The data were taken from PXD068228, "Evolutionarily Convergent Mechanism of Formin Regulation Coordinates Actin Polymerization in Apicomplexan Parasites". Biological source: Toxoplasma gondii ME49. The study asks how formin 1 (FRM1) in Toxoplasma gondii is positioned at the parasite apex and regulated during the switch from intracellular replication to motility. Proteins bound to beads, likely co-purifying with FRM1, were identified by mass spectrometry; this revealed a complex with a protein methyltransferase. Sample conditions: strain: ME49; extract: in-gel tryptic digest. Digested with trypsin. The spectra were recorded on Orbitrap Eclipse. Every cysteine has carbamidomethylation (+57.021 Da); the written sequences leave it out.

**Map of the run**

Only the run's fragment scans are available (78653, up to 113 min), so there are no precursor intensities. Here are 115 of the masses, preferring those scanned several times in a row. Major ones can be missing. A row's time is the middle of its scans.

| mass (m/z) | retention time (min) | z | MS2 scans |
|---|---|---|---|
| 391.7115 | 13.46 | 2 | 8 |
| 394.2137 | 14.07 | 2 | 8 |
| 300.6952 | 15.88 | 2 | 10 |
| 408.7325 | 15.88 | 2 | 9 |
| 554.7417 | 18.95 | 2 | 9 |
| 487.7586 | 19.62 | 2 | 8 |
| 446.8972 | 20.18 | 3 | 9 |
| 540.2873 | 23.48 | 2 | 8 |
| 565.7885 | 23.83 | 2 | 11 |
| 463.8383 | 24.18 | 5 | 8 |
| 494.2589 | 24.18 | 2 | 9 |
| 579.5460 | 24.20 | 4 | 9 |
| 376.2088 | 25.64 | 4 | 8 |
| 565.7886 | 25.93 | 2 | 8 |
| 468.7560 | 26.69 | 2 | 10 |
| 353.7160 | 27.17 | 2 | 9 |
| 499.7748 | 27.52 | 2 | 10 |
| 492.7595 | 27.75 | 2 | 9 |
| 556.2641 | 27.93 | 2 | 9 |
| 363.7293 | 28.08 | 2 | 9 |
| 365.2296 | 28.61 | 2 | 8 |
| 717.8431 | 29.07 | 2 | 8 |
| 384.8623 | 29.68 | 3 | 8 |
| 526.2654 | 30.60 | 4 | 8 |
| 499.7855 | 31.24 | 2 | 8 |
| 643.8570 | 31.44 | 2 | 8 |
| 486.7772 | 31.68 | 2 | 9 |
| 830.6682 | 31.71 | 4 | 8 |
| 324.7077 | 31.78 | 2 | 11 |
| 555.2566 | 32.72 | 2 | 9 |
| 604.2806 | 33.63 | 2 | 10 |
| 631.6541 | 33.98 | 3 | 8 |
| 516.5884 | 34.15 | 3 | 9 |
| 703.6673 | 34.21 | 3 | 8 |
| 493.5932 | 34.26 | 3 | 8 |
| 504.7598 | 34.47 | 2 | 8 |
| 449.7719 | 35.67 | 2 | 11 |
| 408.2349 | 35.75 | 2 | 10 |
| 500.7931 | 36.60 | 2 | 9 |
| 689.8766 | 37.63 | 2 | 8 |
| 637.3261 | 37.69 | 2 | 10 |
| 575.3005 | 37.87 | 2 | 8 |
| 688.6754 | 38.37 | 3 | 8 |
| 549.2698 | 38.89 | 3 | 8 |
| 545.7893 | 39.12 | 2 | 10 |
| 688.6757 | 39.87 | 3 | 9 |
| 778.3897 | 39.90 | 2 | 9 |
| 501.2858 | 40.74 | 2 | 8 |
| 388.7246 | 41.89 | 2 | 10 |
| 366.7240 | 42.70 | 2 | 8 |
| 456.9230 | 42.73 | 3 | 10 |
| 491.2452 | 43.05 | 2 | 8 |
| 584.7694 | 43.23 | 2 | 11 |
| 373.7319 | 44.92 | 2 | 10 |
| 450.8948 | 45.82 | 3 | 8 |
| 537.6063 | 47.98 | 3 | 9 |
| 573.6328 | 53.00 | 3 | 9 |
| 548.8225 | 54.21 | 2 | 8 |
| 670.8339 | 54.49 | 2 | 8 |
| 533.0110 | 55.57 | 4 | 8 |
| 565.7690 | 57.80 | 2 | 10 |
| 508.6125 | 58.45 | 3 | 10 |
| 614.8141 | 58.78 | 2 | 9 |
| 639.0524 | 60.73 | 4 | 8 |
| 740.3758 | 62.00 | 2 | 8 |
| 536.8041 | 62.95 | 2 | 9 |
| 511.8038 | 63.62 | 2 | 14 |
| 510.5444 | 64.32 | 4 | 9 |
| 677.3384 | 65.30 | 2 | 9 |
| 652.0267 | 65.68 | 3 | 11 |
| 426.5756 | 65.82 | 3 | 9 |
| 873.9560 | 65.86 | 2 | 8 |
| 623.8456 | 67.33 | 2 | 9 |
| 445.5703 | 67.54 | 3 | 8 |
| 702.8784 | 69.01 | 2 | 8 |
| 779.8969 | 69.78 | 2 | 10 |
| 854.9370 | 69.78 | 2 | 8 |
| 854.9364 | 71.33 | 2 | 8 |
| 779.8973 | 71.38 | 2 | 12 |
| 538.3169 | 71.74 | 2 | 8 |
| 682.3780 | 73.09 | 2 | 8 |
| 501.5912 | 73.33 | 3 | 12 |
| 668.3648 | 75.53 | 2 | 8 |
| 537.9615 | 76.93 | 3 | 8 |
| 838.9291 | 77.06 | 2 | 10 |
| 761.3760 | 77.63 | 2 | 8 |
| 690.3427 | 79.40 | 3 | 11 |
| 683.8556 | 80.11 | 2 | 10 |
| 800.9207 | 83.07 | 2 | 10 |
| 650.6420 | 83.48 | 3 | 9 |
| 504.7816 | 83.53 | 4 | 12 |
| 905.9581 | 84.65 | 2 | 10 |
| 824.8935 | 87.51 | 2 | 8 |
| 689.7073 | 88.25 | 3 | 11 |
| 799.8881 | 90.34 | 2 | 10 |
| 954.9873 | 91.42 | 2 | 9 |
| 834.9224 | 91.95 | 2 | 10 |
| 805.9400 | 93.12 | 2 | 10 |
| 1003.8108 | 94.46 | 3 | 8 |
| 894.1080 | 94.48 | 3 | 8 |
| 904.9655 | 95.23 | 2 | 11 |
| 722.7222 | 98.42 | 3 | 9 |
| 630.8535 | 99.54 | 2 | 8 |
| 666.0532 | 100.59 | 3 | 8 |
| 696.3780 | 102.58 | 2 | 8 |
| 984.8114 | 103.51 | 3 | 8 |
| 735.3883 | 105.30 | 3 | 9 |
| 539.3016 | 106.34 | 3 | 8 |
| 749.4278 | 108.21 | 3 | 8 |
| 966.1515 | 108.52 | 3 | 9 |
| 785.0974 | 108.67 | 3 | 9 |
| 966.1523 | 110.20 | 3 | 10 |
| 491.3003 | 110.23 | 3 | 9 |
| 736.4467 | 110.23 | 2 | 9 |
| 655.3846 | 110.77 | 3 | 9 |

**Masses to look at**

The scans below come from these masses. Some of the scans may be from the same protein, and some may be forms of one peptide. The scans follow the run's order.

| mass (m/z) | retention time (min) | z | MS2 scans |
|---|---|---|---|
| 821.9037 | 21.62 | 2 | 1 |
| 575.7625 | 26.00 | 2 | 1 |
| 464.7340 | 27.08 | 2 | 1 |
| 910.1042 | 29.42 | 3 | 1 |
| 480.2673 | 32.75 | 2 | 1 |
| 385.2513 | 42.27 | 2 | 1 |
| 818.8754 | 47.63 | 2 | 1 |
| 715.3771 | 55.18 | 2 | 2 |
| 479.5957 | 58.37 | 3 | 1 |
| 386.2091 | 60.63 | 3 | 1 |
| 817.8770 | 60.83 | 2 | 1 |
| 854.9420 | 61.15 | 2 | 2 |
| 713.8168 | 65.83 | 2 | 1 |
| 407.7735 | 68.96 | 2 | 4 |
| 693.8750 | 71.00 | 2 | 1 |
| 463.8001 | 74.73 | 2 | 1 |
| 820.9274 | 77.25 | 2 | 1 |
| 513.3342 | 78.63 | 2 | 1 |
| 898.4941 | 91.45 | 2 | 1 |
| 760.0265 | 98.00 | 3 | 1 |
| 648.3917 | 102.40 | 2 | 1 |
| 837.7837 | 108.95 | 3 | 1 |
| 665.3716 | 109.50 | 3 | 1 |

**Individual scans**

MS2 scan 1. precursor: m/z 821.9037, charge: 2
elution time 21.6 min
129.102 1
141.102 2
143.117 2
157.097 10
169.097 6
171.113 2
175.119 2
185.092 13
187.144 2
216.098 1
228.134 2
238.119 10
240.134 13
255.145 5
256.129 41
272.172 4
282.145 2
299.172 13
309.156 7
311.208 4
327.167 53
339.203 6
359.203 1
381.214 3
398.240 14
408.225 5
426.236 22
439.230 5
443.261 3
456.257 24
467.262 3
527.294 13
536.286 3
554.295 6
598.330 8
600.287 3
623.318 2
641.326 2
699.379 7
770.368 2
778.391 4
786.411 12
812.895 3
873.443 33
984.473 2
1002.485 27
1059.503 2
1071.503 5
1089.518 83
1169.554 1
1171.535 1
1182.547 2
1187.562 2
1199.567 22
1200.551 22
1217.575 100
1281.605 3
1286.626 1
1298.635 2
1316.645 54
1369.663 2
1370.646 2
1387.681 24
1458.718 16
Best candidate: SPAAVQSESSTAAPSPR
Match confidence: 99%
Assignments:
* 175.119 = y1
* 272.172 = y2
* 359.203 = y3
* 456.257 = y4
* 527.294 = y5
* 598.330 = y6
* 699.379 = y7
* 786.411 = y8
* 873.443 = y9
* 1002.485 = y10
* 1089.518 = y11
* 1217.575 = y12
* 1316.645 = y13
* 1387.681 = y14
* 1458.718 = y15
* 778.391 = y16^2+
* 185.092 = b2
* 256.129 = b3
* 327.167 = b4
* 426.236 = b5
* 554.295 = b6
* 641.326 = b7
* 770.368 = b8
* 1187.562 = b13
* 255.145 = y2-17
* 439.230 = y4-17
* 984.473 = y10-18
* 1071.503 = y11-18
* 1199.567 = y12-18
* 1200.551 = y12-17
* 600.287 = y12-18^2+
* 1298.635 = y13-18
* 1369.663 = y14-18
* 1370.646 = y14-17
* 238.119 = b3-18
* 309.156 = b4-18
* 408.225 = b5-18
* 536.286 = b6-18
* 623.318 = b7-18
* 1169.554 = b13-18
* 157.097 = a2
* 228.134 = a3
* 299.172 = a4
* 398.240 = a5
* 812.895 = parent-18^2+
* 141.102 = PA-28 internal
* 143.117 = AV-28 internal
* 169.097 = PA internal
* 171.113 = AV internal
* 216.098 = QS internal
* 240.134 = PAA internal
* 282.145 = PSP internal
* 339.203 = PAAV internal
* 467.262 = PAAVQ internal

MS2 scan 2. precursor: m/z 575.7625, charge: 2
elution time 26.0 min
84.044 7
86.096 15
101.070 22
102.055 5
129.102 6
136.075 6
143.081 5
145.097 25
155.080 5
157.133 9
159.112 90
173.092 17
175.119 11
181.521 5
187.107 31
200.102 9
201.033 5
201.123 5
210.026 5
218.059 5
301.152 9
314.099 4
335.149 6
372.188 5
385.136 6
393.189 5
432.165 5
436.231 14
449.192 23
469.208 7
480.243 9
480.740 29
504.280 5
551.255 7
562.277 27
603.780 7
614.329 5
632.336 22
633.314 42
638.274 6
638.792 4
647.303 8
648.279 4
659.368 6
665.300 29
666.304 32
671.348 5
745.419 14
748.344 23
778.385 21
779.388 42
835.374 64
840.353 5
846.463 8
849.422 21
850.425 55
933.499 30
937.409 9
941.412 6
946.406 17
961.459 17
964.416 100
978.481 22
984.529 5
Best candidate: SVESDALNCR
Match confidence: 99%
Assignments:
* 175.119 = y1
* 335.149 = y2
* 449.192 = y3
* 562.277 = y4
* 633.314 = y5
* 748.344 = y6
* 835.374 = y7
* 964.416 = y8
* 187.107 = b2
* 432.165 = y3-17
* 946.406 = y8-18
* 159.112 = a2
* 84.044 = immonium E-18
* 86.096 = immonium L/I
* 102.055 = immonium E
Probably mixed in: TAQAINDFNR (2+, m/z 575.29): b2 173.092, b3 301.152, b4 372.188, y3 436.231, y4 551.255, y5 665.300, y6 778.385, y7 849.422

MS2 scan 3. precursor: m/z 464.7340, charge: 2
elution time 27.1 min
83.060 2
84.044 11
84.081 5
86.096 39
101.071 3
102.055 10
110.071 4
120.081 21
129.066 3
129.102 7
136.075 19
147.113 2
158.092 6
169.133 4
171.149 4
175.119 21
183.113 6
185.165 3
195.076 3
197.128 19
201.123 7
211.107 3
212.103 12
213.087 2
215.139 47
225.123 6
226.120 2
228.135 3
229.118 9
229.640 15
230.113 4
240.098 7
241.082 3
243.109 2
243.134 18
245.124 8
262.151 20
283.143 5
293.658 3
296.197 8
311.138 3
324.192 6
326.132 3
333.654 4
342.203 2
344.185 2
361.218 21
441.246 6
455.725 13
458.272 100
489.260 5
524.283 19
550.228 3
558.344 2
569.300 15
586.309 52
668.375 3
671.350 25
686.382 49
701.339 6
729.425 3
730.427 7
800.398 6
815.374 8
Best candidate: LNDPQWR
Match confidence: 98%
Assignments:
* 175.119 = y1
* 489.260 = y3
* 586.309 = y4
* 293.658 = y4^2+
* 701.339 = y5
* 815.374 = y6
* 228.135 = b2
* 158.092 = y1-17
* 211.107 = b2-17
* 326.132 = b3-17
* 455.725 = parent-18^2+
* 84.044 = immonium Q-17
* 86.096 = immonium L/I
* 101.071 = immonium Q

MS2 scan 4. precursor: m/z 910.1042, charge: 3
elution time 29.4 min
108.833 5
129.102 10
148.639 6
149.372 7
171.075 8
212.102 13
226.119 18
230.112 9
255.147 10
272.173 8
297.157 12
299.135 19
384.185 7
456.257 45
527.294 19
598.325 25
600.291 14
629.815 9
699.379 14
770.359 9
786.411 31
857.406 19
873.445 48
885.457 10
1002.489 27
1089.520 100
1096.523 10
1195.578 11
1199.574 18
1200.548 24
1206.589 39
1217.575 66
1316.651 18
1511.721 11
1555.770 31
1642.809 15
Against scan 1, the neutral mass is about 1085.50 Da heavier. Shared peaks include that scan's y6, y7, y8, y9, y10, y11, y12 and y13. Shifted by that mass: scan 1's b5 to 1511.721 (b16 here).
Best candidate: GATSPQASEEKSPAAVQSESSTAAPSPR
Match confidence: 99%
Assignments:
* 272.173 = y2
* 456.257 = y4
* 527.294 = y5
* 598.325 = y6
* 699.379 = y7
* 786.411 = y8
* 873.445 = y9
* 1002.489 = y10
* 1089.520 = y11
* 1217.575 = y12
* 1316.651 = y13
* 1555.770 = y16
* 1642.809 = y17
* 1206.589 = y24^2+
* 230.112 = b3
* 1511.721 = b16
* 255.147 = y2-17
* 1199.574 = y12-18
* 1200.548 = y12-17
* 600.291 = y12-18^2+
* 212.102 = b3-18
* 299.135 = b4-18
* 226.119 = PQ internal
* 297.157 = PQA internal

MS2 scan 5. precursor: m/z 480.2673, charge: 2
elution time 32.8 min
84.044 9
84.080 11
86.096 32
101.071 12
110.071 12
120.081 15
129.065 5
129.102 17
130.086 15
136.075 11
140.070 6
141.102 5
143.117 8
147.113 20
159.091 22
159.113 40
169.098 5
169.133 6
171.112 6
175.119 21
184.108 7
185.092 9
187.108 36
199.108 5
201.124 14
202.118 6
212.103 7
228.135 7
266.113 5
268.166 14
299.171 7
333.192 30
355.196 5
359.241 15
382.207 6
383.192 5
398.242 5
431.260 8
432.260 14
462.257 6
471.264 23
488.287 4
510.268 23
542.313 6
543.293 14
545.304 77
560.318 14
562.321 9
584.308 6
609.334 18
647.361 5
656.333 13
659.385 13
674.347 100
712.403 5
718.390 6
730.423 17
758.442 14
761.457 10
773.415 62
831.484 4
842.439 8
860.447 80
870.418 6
Best candidate: QTAVQVWK
Match confidence: 99%
Assignments:
* 147.113 = y1
* 333.192 = y2
* 432.260 = y3
* 560.318 = y4
* 659.385 = y5
* 730.423 = y6
* 129.102 = y1-18
* 130.086 = y1-17
* 543.293 = y4-17
* 212.103 = b2-18
* 382.207 = b4-18
* 383.192 = b4-17
* 510.268 = b5-18
* 609.334 = b6-18
* 101.071 = a1
* 202.118 = a2
* 471.264 = parent-18^2+
* 299.171 = AVQ internal
* 398.242 = AVQV internal
* 84.044 = immonium Q-17
* 84.080 = immonium K-17
* 159.091 = immonium W
Probably mixed in: VSVEGELAR (2+, m/z 480.26): y1 175.119, b2 187.108, y3 359.241, y5 545.304, y6 674.347, y7 773.415, y8 860.447

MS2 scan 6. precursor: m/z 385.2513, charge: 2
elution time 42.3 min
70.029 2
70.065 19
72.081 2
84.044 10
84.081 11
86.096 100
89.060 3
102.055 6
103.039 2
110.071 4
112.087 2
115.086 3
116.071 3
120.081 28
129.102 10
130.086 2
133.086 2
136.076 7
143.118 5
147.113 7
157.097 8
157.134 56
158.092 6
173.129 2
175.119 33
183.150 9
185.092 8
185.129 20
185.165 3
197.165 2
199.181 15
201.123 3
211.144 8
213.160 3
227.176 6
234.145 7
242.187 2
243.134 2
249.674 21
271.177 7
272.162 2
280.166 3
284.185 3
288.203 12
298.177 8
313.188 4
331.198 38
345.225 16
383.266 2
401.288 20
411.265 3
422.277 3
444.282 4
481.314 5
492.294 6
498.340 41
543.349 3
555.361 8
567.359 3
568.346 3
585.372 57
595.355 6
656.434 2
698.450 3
Best candidate: ALSPLIR
Match confidence: 95%
Assignments:
* 175.119 = y1
* 288.203 = y2
* 401.288 = y3
* 498.340 = y4
* 249.674 = y4^2+
* 585.372 = y5
* 698.450 = y6
* 185.129 = b2
* 272.162 = b3
* 158.092 = y1-17
* 271.177 = y2-17
* 481.314 = y4-17
* 567.359 = y5-18
* 568.346 = y5-17
* 284.185 = y5-18^2+
* 157.134 = a2
* 157.097 = SP-28 internal
* 173.129 = LS-28 internal
* 183.150 = PL-28 internal
* 185.092 = SP internal
* 199.181 = LI-28 internal
* 201.123 = LS internal
* 211.144 = PL internal
* 227.176 = LI internal
* 280.166 = LSP-18 internal
* 298.177 = LSP internal
* 70.065 = immonium P
* 86.096 = immonium L/I
* 112.087 = immonium R-17

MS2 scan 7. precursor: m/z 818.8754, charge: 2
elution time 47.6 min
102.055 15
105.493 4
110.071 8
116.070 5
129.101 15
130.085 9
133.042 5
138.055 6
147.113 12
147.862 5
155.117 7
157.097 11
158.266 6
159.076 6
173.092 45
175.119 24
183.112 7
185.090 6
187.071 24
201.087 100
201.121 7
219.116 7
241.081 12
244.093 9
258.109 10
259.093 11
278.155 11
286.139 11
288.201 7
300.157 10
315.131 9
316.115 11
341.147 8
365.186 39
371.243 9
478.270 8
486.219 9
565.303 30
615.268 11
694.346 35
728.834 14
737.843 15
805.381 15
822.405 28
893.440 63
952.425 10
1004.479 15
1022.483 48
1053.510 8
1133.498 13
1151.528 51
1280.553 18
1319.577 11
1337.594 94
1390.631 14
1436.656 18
Best candidate: AEVGEEEAQESLSMK
Match confidence: 99%
Assignments:
* 147.113 = y1
* 278.155 = y2
* 365.186 = y3
* 478.270 = y4
* 565.303 = y5
* 694.346 = y6
* 822.405 = y7
* 893.440 = y8
* 1022.483 = y9
* 1151.528 = y10
* 1337.594 = y12
* 1436.656 = y13
* 201.087 = b2
* 300.157 = b3
* 486.219 = b5
* 615.268 = b6
* 129.101 = y1-18
* 130.085 = y1-17
* 805.381 = y7-17
* 1004.479 = y9-18
* 1319.577 = y12-18
* 173.092 = a2
* 157.097 = VG internal
* 159.076 = GE-28 internal
* 187.071 = GE internal
* 241.081 = EE-18 internal
* 258.109 = QE internal
* 259.093 = EE internal
* 286.139 = EVG internal
* 316.115 = GEE internal
* 102.055 = immonium E

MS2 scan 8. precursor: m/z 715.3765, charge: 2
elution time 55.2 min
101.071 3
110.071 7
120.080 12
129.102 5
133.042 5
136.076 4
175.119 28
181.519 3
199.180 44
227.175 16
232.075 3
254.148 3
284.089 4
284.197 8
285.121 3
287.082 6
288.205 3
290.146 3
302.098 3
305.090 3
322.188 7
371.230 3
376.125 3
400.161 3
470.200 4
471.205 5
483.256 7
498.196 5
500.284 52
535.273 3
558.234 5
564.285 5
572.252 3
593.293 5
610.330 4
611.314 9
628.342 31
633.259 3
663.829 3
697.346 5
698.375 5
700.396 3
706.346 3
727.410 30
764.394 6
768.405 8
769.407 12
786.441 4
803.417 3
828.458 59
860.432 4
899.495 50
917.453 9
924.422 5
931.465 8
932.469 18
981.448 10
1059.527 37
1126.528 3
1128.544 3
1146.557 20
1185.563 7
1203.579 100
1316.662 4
Best candidate: LLGSCATVQPLDR
Match confidence: 99%
Assignments:
* 175.119 = y1
* 290.146 = y2
* 500.284 = y4
* 628.342 = y5
* 727.410 = y6
* 828.458 = y7
* 899.495 = y8
* 1059.527 = y9
* 1146.557 = y10
* 1203.579 = y11
* 1316.662 = y12
* 227.175 = b2
* 284.197 = b3
* 371.230 = b4
* 483.256 = y4-17
* 610.330 = y5-18
* 611.314 = y5-17
* 1128.544 = y10-18
* 1185.563 = y11-18
* 593.293 = y11-18^2+
* 199.180 = a2
* 232.075 = CA internal
* 287.082 = GSC-18 internal
* 305.090 = GSC internal
* 376.125 = GSCA internal
* 101.071 = immonium Q
* 133.042 = immonium C(cam)

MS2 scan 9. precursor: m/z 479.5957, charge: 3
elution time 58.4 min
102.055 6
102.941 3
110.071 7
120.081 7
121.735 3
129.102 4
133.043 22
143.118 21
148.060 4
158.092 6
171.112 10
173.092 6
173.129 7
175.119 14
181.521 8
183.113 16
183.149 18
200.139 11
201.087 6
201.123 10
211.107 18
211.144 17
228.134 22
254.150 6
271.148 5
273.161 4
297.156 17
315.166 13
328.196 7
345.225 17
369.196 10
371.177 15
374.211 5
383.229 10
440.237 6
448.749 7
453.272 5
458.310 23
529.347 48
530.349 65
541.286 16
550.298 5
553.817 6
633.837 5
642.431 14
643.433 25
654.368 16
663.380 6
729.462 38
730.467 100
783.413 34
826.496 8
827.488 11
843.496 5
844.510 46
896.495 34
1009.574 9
Best candidate: AVCPIIELTAHGR
Match confidence: 99%
Assignments:
* 175.119 = y1
* 369.196 = y3
* 440.237 = y4
* 271.148 = y5^2+
* 448.749 = y8^2+
* 1009.574 = y9
* 553.817 = y10^2+
* 633.837 = y11^2+
* 171.112 = b2
* 541.286 = b5
* 654.368 = b6
* 783.413 = b7
* 896.495 = b8
* 158.092 = y1-17
* 143.118 = a2
* 371.177 = CPI internal
* 453.272 = PIIE internal
* 102.055 = immonium E
* 110.071 = immonium H
* 133.043 = immonium C(cam)

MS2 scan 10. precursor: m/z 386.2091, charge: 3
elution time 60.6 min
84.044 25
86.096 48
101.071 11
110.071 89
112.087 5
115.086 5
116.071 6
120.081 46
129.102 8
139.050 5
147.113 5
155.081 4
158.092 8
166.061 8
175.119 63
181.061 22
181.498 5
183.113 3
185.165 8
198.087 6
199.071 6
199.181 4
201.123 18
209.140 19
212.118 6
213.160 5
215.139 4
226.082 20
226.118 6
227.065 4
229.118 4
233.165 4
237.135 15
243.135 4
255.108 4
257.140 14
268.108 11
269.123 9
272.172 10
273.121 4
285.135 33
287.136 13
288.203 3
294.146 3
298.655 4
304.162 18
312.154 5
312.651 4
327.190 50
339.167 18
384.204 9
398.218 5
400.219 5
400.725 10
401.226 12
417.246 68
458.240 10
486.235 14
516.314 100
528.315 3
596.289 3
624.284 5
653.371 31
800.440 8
Best candidate: QDLFHVIER
Match confidence: 99%
Assignments:
* 175.119 = y1
* 304.162 = y2
* 417.246 = y3
* 516.314 = y4
* 653.371 = y5
* 327.190 = y5^2+
* 800.440 = y6
* 400.725 = y6^2+
* 158.092 = y1-17
* 287.136 = y2-17
* 400.219 = y3-17
* 226.082 = b2-18
* 227.065 = b2-17
* 339.167 = b3-18
* 486.235 = b4-18
* 624.284 = b5-17
* 312.154 = b5-18^2+
* 101.071 = a1
* 185.165 = VI-28 internal
* 201.123 = DL-28 internal
* 209.140 = HV-28 internal
* 213.160 = VI internal
* 215.139 = IE-28 internal
* 229.118 = DL internal
* 237.135 = HV internal
* 243.135 = IE internal
* 257.140 = FH-28 internal
* 285.135 = FH internal
* 384.204 = FHV internal
* 398.218 = LFH internal
* 84.044 = immonium E-18
* 86.096 = immonium L/I
* 110.071 = immonium H
* 112.087 = immonium R-17
* 120.081 = immonium F

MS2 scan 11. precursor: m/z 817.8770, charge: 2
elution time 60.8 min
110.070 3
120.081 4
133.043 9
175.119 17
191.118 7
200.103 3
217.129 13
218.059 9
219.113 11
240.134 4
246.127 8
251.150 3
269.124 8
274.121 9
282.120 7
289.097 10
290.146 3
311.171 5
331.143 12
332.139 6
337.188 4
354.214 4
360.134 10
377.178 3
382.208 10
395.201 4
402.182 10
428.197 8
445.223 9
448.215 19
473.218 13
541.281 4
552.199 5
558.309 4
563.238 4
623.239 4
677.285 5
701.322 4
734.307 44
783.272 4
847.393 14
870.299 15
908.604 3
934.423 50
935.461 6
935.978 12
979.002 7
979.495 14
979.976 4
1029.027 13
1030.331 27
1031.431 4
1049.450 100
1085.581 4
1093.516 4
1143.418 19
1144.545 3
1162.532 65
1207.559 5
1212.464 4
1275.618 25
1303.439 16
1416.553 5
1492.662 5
Best candidate: AAGCLIDSLGNDASDR
Match confidence: 99%
Assignments:
* 175.119 = y1
* 290.146 = y2
* 377.178 = y3
* 448.215 = y4
* 563.238 = y5
* 677.285 = y6
* 734.307 = y7
* 847.393 = y8
* 934.423 = y9
* 1049.450 = y10
* 1162.532 = y11
* 1275.618 = y12
* 1492.662 = y14
* 200.103 = b3
* 360.134 = b4
* 473.218 = b5
* 701.322 = b7
* 1031.431 = y10-18
* 332.139 = a4
* 445.223 = a5
* 218.059 = GC internal
* 246.127 = CL-28 internal
* 274.121 = CL internal
* 289.097 = AGC internal
* 331.143 = GCL internal
* 402.182 = AGCL internal
* 133.043 = immonium C(cam)

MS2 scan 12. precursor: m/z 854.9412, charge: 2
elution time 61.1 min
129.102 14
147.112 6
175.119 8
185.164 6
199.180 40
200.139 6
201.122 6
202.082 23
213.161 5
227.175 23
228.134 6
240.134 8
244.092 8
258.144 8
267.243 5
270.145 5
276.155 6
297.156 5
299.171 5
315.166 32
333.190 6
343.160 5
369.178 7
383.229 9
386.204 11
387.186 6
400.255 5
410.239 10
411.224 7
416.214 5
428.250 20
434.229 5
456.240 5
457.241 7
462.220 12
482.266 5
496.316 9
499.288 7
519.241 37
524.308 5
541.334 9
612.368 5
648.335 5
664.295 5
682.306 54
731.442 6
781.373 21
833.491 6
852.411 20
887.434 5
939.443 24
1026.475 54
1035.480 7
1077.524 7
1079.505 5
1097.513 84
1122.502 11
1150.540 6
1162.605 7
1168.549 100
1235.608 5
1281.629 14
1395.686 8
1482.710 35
Best candidate: LISNLAASSAVYGGEEK
Match confidence: 99%
Assignments:
* 147.112 = y1
* 276.155 = y2
* 462.220 = y4
* 519.241 = y5
* 682.306 = y6
* 781.373 = y7
* 852.411 = y8
* 939.443 = y9
* 1026.475 = y10
* 1097.513 = y11
* 1168.549 = y12
* 1281.629 = y13
* 1395.686 = y14
* 1482.710 = y15
* 227.175 = b2
* 428.250 = b4
* 541.334 = b5
* 612.368 = b6
* 129.102 = y1-18
* 258.144 = y2-18
* 387.186 = y3-18
* 664.295 = y6-18
* 1079.505 = y11-18
* 1150.540 = y12-18
* 410.239 = b4-18
* 411.224 = b4-17
* 524.308 = b5-17
* 199.180 = a2
* 400.255 = a4
* 200.139 = NL-28 internal
* 201.122 = IS internal
* 202.082 = SN internal
* 228.134 = NL internal
* 244.092 = GGE internal
* 297.156 = ISN-18 internal
* 299.171 = NLA internal
* 315.166 = ISN internal
* 386.204 = SNLA internal

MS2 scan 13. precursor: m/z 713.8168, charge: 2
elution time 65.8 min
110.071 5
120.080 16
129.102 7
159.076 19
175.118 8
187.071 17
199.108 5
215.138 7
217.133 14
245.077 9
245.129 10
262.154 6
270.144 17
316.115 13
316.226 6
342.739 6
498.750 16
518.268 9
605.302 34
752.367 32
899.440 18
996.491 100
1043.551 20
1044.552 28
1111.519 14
Best candidate: DAEDPFFSASGAGR
Match confidence: 99%
Assignments:
* 175.118 = y1
* 518.268 = y6
* 605.302 = y7
* 752.367 = y8
* 899.440 = y9
* 996.491 = y10
* 498.750 = y10^2+
* 1111.519 = y11
* 187.071 = b2
* 316.115 = b3
* 159.076 = a2
* 217.133 = PF-28 internal
* 245.077 = ED internal
* 245.129 = PF internal
* 120.080 = immonium F

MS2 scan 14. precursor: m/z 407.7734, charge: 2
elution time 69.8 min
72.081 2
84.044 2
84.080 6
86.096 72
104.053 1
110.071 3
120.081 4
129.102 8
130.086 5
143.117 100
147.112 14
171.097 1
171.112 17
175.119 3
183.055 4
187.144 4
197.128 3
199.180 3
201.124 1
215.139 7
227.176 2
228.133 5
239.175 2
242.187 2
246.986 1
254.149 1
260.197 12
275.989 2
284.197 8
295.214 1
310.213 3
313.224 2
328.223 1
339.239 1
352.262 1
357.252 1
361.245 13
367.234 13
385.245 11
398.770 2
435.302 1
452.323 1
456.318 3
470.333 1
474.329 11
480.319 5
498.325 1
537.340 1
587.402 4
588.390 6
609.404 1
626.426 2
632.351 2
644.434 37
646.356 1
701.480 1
Best candidate: GLGILTLK
Match confidence: 99%
Assignments:
* 147.112 = y1
* 260.197 = y2
* 361.245 = y3
* 474.329 = y4
* 644.434 = y6
* 171.112 = b2
* 228.133 = b3
* 129.102 = y1-18
* 130.086 = y1-17
* 242.187 = y2-18
* 456.318 = y4-18
* 626.426 = y6-18
* 537.340 = b6-18
* 143.117 = a2
* 398.770 = parent-18^2+
* 187.144 = LT-28 internal
* 197.128 = LT-18 internal
* 199.180 = IL-28 internal
* 215.139 = LT internal
* 227.176 = IL internal
* 284.197 = LGI internal
* 310.213 = ILT-18 internal
* 328.223 = ILT internal
* 385.245 = GILT internal
* 84.080 = immonium K-17
* 86.096 = immonium L/I

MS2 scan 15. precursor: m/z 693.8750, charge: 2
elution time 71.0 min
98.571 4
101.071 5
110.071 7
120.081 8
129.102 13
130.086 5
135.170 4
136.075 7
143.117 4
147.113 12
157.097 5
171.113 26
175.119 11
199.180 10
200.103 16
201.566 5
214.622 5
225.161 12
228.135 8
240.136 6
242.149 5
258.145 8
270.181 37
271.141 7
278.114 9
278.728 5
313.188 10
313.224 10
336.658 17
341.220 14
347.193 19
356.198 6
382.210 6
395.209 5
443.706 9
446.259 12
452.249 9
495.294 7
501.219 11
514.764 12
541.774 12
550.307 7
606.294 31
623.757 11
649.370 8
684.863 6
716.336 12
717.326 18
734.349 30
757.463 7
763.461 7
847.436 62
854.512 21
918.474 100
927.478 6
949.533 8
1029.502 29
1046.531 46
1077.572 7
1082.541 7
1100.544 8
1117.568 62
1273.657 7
Best candidate: LGVAQALQCVAEK
Match confidence: 99%
Assignments:
* 147.113 = y1
* 347.193 = y3
* 446.259 = y4
* 606.294 = y5
* 734.349 = y6
* 847.436 = y7
* 918.474 = y8
* 1046.531 = y9
* 1117.568 = y10
* 1273.657 = y12
* 171.113 = b2
* 270.181 = b3
* 341.220 = b4
* 129.102 = y1-18
* 130.086 = y1-17
* 258.145 = y2-18
* 716.336 = y6-18
* 717.326 = y6-17
* 1029.502 = y9-17
* 514.764 = y9-18^2+
* 1100.544 = y10-17
* 452.249 = b5-17
* 143.117 = a2
* 313.224 = a4
* 684.863 = parent-18^2+
* 157.097 = GV internal
* 200.103 = AQ internal
* 228.135 = GVA internal
* 242.149 = LQ internal
* 271.141 = AQA internal
* 313.188 = QAL internal
* 101.071 = immonium Q

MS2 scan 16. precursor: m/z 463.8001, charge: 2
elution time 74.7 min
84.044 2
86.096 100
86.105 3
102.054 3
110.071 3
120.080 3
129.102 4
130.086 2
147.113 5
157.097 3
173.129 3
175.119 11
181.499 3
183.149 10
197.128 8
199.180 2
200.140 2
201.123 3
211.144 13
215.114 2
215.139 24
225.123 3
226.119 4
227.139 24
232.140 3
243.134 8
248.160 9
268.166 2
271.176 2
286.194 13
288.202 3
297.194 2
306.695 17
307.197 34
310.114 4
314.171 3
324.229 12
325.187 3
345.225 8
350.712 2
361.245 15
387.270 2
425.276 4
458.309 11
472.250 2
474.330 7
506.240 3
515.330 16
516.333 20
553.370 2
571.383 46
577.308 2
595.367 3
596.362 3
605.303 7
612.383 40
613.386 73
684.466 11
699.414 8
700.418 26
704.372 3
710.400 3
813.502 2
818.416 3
Best candidate: ELLPILTK
Match confidence: 99%
Assignments:
* 147.113 = y1
* 248.160 = y2
* 361.245 = y3
* 474.330 = y4
* 571.383 = y5
* 286.194 = y5^2+
* 684.466 = y6
* 243.134 = b2
* 129.102 = y1-18
* 130.086 = y1-17
* 553.370 = y5-18
* 225.123 = b2-18
* 102.054 = a1
* 215.139 = a2
* 324.229 = LLP internal
* 425.276 = PILT internal
* 84.044 = immonium E-18
* 86.096 = immonium L/I

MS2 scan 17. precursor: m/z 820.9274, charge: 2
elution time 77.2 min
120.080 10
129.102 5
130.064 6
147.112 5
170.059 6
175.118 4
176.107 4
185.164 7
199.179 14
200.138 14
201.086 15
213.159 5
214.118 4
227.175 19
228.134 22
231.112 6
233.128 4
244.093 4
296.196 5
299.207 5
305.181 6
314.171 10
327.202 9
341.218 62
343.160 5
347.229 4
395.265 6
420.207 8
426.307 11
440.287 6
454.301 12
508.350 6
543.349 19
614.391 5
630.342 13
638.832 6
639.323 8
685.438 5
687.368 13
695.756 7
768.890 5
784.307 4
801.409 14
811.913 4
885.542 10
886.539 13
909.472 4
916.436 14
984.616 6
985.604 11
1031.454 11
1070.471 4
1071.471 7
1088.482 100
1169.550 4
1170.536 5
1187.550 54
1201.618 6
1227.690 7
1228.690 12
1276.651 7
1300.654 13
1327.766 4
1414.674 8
Best candidate: LLNLVGDDNGPLDASK
Match confidence: 99%
Assignments:
* 147.112 = y1
* 305.181 = y3
* 420.207 = y4
* 630.342 = y6
* 687.368 = y7
* 801.409 = y8
* 916.436 = y9
* 1031.454 = y10
* 1088.482 = y11
* 1187.550 = y12
* 1414.674 = y14
* 227.175 = b2
* 341.218 = b3
* 454.301 = b4
* 129.102 = y1-18
* 1070.471 = y11-18
* 1169.550 = y12-18
* 199.179 = a2
* 426.307 = a4
* 811.913 = parent-18^2+
* 185.164 = LV-28 internal
* 200.138 = LN-28 internal
* 213.159 = LV internal
* 228.134 = LN internal
* 327.202 = NLV internal
* 440.287 = LNLV internal

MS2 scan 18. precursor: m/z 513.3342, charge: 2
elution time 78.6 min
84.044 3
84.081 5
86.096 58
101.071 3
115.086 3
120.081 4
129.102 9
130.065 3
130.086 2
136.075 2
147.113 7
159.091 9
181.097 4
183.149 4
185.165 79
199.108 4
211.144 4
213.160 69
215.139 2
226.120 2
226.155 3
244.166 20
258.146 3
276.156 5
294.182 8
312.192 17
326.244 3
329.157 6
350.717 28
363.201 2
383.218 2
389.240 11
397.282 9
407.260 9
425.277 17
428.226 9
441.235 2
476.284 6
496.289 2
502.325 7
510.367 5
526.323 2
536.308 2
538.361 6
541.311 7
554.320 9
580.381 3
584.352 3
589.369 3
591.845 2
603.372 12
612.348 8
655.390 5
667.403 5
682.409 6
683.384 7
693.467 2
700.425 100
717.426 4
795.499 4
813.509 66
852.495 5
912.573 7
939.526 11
Best candidate: LVLPTLIEK
Match confidence: 99%
Assignments:
* 147.113 = y1
* 276.156 = y2
* 389.240 = y3
* 502.325 = y4
* 603.372 = y5
* 700.425 = y6
* 350.717 = y6^2+
* 813.509 = y7
* 407.260 = y7^2+
* 912.573 = y8
* 213.160 = b2
* 326.244 = b3
* 129.102 = y1-18
* 130.086 = y1-17
* 258.146 = y2-18
* 682.409 = y6-18
* 795.499 = y7-18
* 185.165 = a2
* 181.097 = PT-18 internal
* 183.149 = LP-28 internal
* 199.108 = PT internal
* 211.144 = LP internal
* 215.139 = TL internal
* 294.182 = LPT-18 internal
* 312.192 = LPT internal
* 425.277 = LPTL internal
* 554.320 = PTLIE internal
* 84.044 = immonium E-18
* 84.081 = immonium K-17
* 86.096 = immonium L/I

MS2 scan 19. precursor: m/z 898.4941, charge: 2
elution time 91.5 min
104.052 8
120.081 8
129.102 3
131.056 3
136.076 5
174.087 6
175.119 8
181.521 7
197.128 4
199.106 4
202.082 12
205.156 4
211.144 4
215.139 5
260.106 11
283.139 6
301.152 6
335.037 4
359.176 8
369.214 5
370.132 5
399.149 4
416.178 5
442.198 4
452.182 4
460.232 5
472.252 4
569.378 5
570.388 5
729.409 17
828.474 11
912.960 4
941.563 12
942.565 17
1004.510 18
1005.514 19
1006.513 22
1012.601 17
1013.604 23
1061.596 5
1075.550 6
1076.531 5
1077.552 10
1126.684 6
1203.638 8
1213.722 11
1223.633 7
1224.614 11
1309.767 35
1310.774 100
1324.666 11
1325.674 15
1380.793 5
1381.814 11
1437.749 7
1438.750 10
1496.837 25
Best candidate: NSVDAPSLALVCPIAIR
Match confidence: 99%
Assignments:
* 175.119 = y1
* 569.378 = y5
* 729.409 = y6
* 828.474 = y7
* 941.563 = y8
* 1012.601 = y9
* 1309.767 = y12
* 1380.793 = y13
* 202.082 = b2
* 301.152 = b3
* 416.178 = b4
* 1324.666 = b13
* 1437.749 = b14
* 283.139 = b3-18
* 399.149 = b4-17
* 174.087 = a2
* 369.214 = APSL internal
* 1325.674 = b13 13C
* 1438.750 = b14 13C
Probably mixed in: AGMVLTFAPVGLTTECK (2+, m/z 897.96): b3 260.106, b4 359.176, y9 1004.510, y10 1075.550

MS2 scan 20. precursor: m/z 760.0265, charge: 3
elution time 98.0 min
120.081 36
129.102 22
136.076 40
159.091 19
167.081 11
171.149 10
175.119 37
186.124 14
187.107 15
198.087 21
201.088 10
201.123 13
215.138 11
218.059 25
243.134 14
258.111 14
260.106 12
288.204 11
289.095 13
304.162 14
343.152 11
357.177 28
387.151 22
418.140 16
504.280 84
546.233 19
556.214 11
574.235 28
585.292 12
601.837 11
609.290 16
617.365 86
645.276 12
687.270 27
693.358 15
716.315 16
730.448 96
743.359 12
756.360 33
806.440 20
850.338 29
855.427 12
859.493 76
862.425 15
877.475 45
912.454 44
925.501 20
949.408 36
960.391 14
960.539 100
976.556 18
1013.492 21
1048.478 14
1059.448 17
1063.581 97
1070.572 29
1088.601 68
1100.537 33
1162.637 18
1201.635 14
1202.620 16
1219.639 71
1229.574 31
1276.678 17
Best candidate: GCAEGVAAEDVMQTEILSLER
Match confidence: 99%
Assignments:
* 175.119 = y1
* 304.162 = y2
* 504.280 = y4
* 617.365 = y5
* 730.448 = y6
* 859.493 = y7
* 960.539 = y8
* 1088.601 = y9
* 1219.639 = y10
* 218.059 = b2
* 289.095 = b3
* 418.140 = b4
* 574.235 = b6
* 645.276 = b7
* 716.315 = b8
* 960.391 = b10
* 1059.448 = b11
* 1070.572 = y9-18
* 1201.635 = y10-18
* 1202.620 = y10-17
* 556.214 = b6-18
* 546.233 = a6
* 201.088 = AE internal
* 201.123 = LS internal
* 215.138 = EI-28 internal
* 243.134 = EI internal
* 258.111 = AEG internal
* 260.106 = MQ internal
* 357.177 = AEGV internal
* 387.151 = AAED internal

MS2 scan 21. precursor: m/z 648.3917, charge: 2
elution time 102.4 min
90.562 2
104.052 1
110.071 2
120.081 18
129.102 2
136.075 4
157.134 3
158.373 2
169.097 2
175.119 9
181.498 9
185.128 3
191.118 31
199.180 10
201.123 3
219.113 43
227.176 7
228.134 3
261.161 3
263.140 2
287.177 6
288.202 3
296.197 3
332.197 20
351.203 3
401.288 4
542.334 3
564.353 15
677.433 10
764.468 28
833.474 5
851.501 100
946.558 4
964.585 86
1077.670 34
Best candidate: AFILSSLYIIR
Match confidence: 99%
Assignments:
* 175.119 = y1
* 288.202 = y2
* 401.288 = y3
* 564.353 = y4
* 677.433 = y5
* 764.468 = y6
* 851.501 = y7
* 964.585 = y8
* 1077.670 = y9
* 219.113 = b2
* 332.197 = b3
* 191.118 = a2
* 199.180 = IL-28 internal
* 201.123 = LS internal
* 227.176 = IL internal
* 261.161 = FI internal
* 120.081 = immonium F
* 136.075 = immonium Y

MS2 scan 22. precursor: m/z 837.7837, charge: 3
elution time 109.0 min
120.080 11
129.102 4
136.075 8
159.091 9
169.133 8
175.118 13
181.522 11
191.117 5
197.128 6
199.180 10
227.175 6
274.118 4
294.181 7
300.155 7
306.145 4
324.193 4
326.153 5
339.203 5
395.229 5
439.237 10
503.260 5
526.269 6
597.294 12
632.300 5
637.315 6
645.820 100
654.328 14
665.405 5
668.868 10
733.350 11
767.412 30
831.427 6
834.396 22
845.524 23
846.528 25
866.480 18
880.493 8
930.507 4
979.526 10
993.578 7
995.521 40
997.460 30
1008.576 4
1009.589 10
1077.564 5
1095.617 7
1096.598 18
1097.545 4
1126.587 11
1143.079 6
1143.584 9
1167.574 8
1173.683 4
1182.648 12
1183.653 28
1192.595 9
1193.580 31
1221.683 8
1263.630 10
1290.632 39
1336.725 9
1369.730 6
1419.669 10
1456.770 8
Best candidate: ILPPMLSQLVEPPVYTTEQAER
Match confidence: 90%
Assignments:
* 175.118 = y1
* 503.260 = y4
* 632.300 = y5
* 733.350 = y6
* 834.396 = y7
* 997.460 = y8
* 1193.580 = y10
* 597.294 = y10^2+
* 1290.632 = y11
* 645.820 = y11^2+
* 1419.669 = y12
* 1143.079 = y20^2+
* 227.175 = b2
* 665.405 = b6
* 880.493 = b8
* 993.578 = b9
* 1221.683 = b11
* 199.180 = a2
* 169.133 = PV-28 internal
* 197.128 = PV internal
* 294.181 = PPV internal
* 326.153 = PPM internal
* 439.237 = LPPM internal
* 526.269 = PPMLS internal
* 654.328 = PPMLSQ internal
* 136.075 = immonium Y
* 1143.584 = y20^2+ 13C
Probably mixed in: AFSWSSYPTILFVR (2+, m/z 837.44): b3 306.145, y7 845.524, y9 1095.617, y10 1182.648

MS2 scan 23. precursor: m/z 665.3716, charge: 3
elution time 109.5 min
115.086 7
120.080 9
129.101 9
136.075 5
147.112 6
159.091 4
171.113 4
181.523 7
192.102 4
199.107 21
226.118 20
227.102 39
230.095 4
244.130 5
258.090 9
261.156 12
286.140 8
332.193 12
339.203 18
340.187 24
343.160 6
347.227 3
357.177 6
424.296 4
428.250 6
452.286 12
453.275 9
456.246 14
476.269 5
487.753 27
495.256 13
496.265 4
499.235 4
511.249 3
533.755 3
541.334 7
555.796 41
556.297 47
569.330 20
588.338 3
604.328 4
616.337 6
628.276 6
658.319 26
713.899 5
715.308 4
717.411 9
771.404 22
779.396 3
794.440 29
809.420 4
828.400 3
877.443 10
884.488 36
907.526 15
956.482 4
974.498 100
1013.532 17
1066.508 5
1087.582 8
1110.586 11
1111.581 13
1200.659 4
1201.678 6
Best candidate: LGDAVLPQLLPCLQESLK
Match confidence: 99%
Assignments:
* 147.112 = y1
* 347.227 = y3
* 476.269 = y4
* 604.328 = y5
* 717.411 = y6
* 877.443 = y7
* 974.498 = y8
* 487.753 = y8^2+
* 1087.582 = y9
* 1200.659 = y10
* 171.113 = b2
* 286.140 = b3
* 357.177 = b4
* 456.246 = b5
* 569.330 = b6
* 794.440 = b8
* 907.526 = b9
* 129.101 = y1-18
* 956.482 = y8-18
* 428.250 = a5
* 541.334 = a6
* 339.203 = LPQ internal
* 343.160 = GDAV internal
* 452.286 = LPQL internal
* 499.235 = PCLQ internal
* 628.276 = PCLQE internal
* 715.308 = PCLQES internal

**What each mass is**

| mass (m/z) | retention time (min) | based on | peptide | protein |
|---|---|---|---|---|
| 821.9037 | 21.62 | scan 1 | SPAAVQSESSTAAPSPR | GCN1, putative (S8GK91) |
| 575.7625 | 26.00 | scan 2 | SVESDALNCR | GCN1, putative (S8GK91) |
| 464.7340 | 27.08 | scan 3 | LNDPQWR | GCN1, putative (S8GK91) |
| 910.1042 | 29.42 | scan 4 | GATSPQASEEKSPAAVQSESSTAAPSPR | GCN1, putative (S8GK91) |
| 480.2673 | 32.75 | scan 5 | QTAVQVWK | GCN1, putative (S8GK91) |
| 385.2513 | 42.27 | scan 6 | ALSPLIR | GCN1, putative (S8GK91) |
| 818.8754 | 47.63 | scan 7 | AEVGEEEAQESLSMK | GCN1, putative (S8GK91) |
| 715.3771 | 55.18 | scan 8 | LLGSCATVQPLDR | GCN1, putative (S8GK91) |
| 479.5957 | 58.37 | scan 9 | AVCPIIELTAHGR | GCN1, putative (S8GK91) |
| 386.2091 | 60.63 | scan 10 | QDLFHVIER | GCN1, putative (S8GK91) |
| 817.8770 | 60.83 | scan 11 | AAGCLIDSLGNDASDR | GCN1, putative (S8GK91) |
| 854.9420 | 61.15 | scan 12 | LISNLAASSAVYGGEEK | GCN1, putative (S8GK91) |
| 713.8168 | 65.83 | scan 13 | DAEDPFFSASGAGR | GCN1, putative (S8GK91) |
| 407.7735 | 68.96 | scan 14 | GLGILTLK | GCN1, putative (S8GK91) |
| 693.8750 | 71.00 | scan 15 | LGVAQALQCVAEK | GCN1, putative (S8GK91) |
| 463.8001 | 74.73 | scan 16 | ELLPILTK | GCN1, putative (S8GK91) |
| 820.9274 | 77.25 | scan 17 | LLNLVGDDNGPLDASK | GCN1, putative (S8GK91) |
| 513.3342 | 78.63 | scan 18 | LVLPTLIEK | GCN1, putative (S8GK91) |
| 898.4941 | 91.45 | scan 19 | NSVDAPSLALVCPIAIR | GCN1, putative (S8GK91) |
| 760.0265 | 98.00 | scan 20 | GCAEGVAAEDVMQTEILSLER | GCN1, putative (S8GK91) |
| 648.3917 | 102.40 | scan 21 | AFILSSLYIIR | GCN1, putative (S8GK91) |
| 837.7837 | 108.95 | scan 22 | ILPPMLSQLVEPPVYTTEQAER | GCN1, putative (S8GK91) |
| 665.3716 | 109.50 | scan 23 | LGDAVLPQLLPCLQESLK | GCN1, putative (S8GK91) |

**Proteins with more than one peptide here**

- Scans 1, 2, 3, 4, 5, 6, 7, 8, 9, 10, 11, 12, 13, 14, 15, 16, 17, 18, 19, 20, 21, 22 and 23: 23 peptides of GCN1, putative (TGME49_231480, S8GK91). These scans cover residues 1681-1694, 1699-1754, 1815-1823, 1907-1913, 1966-1973, 2055-2070, 2166-2182, 2410-2430, 2432-2442, 2451-2458, 2470-2477, 2479-2495, 2510-2527, 2582-2619, 2647-2662, 2665-2677, 2740-2752 and 2822-2831 of its 3416 residues.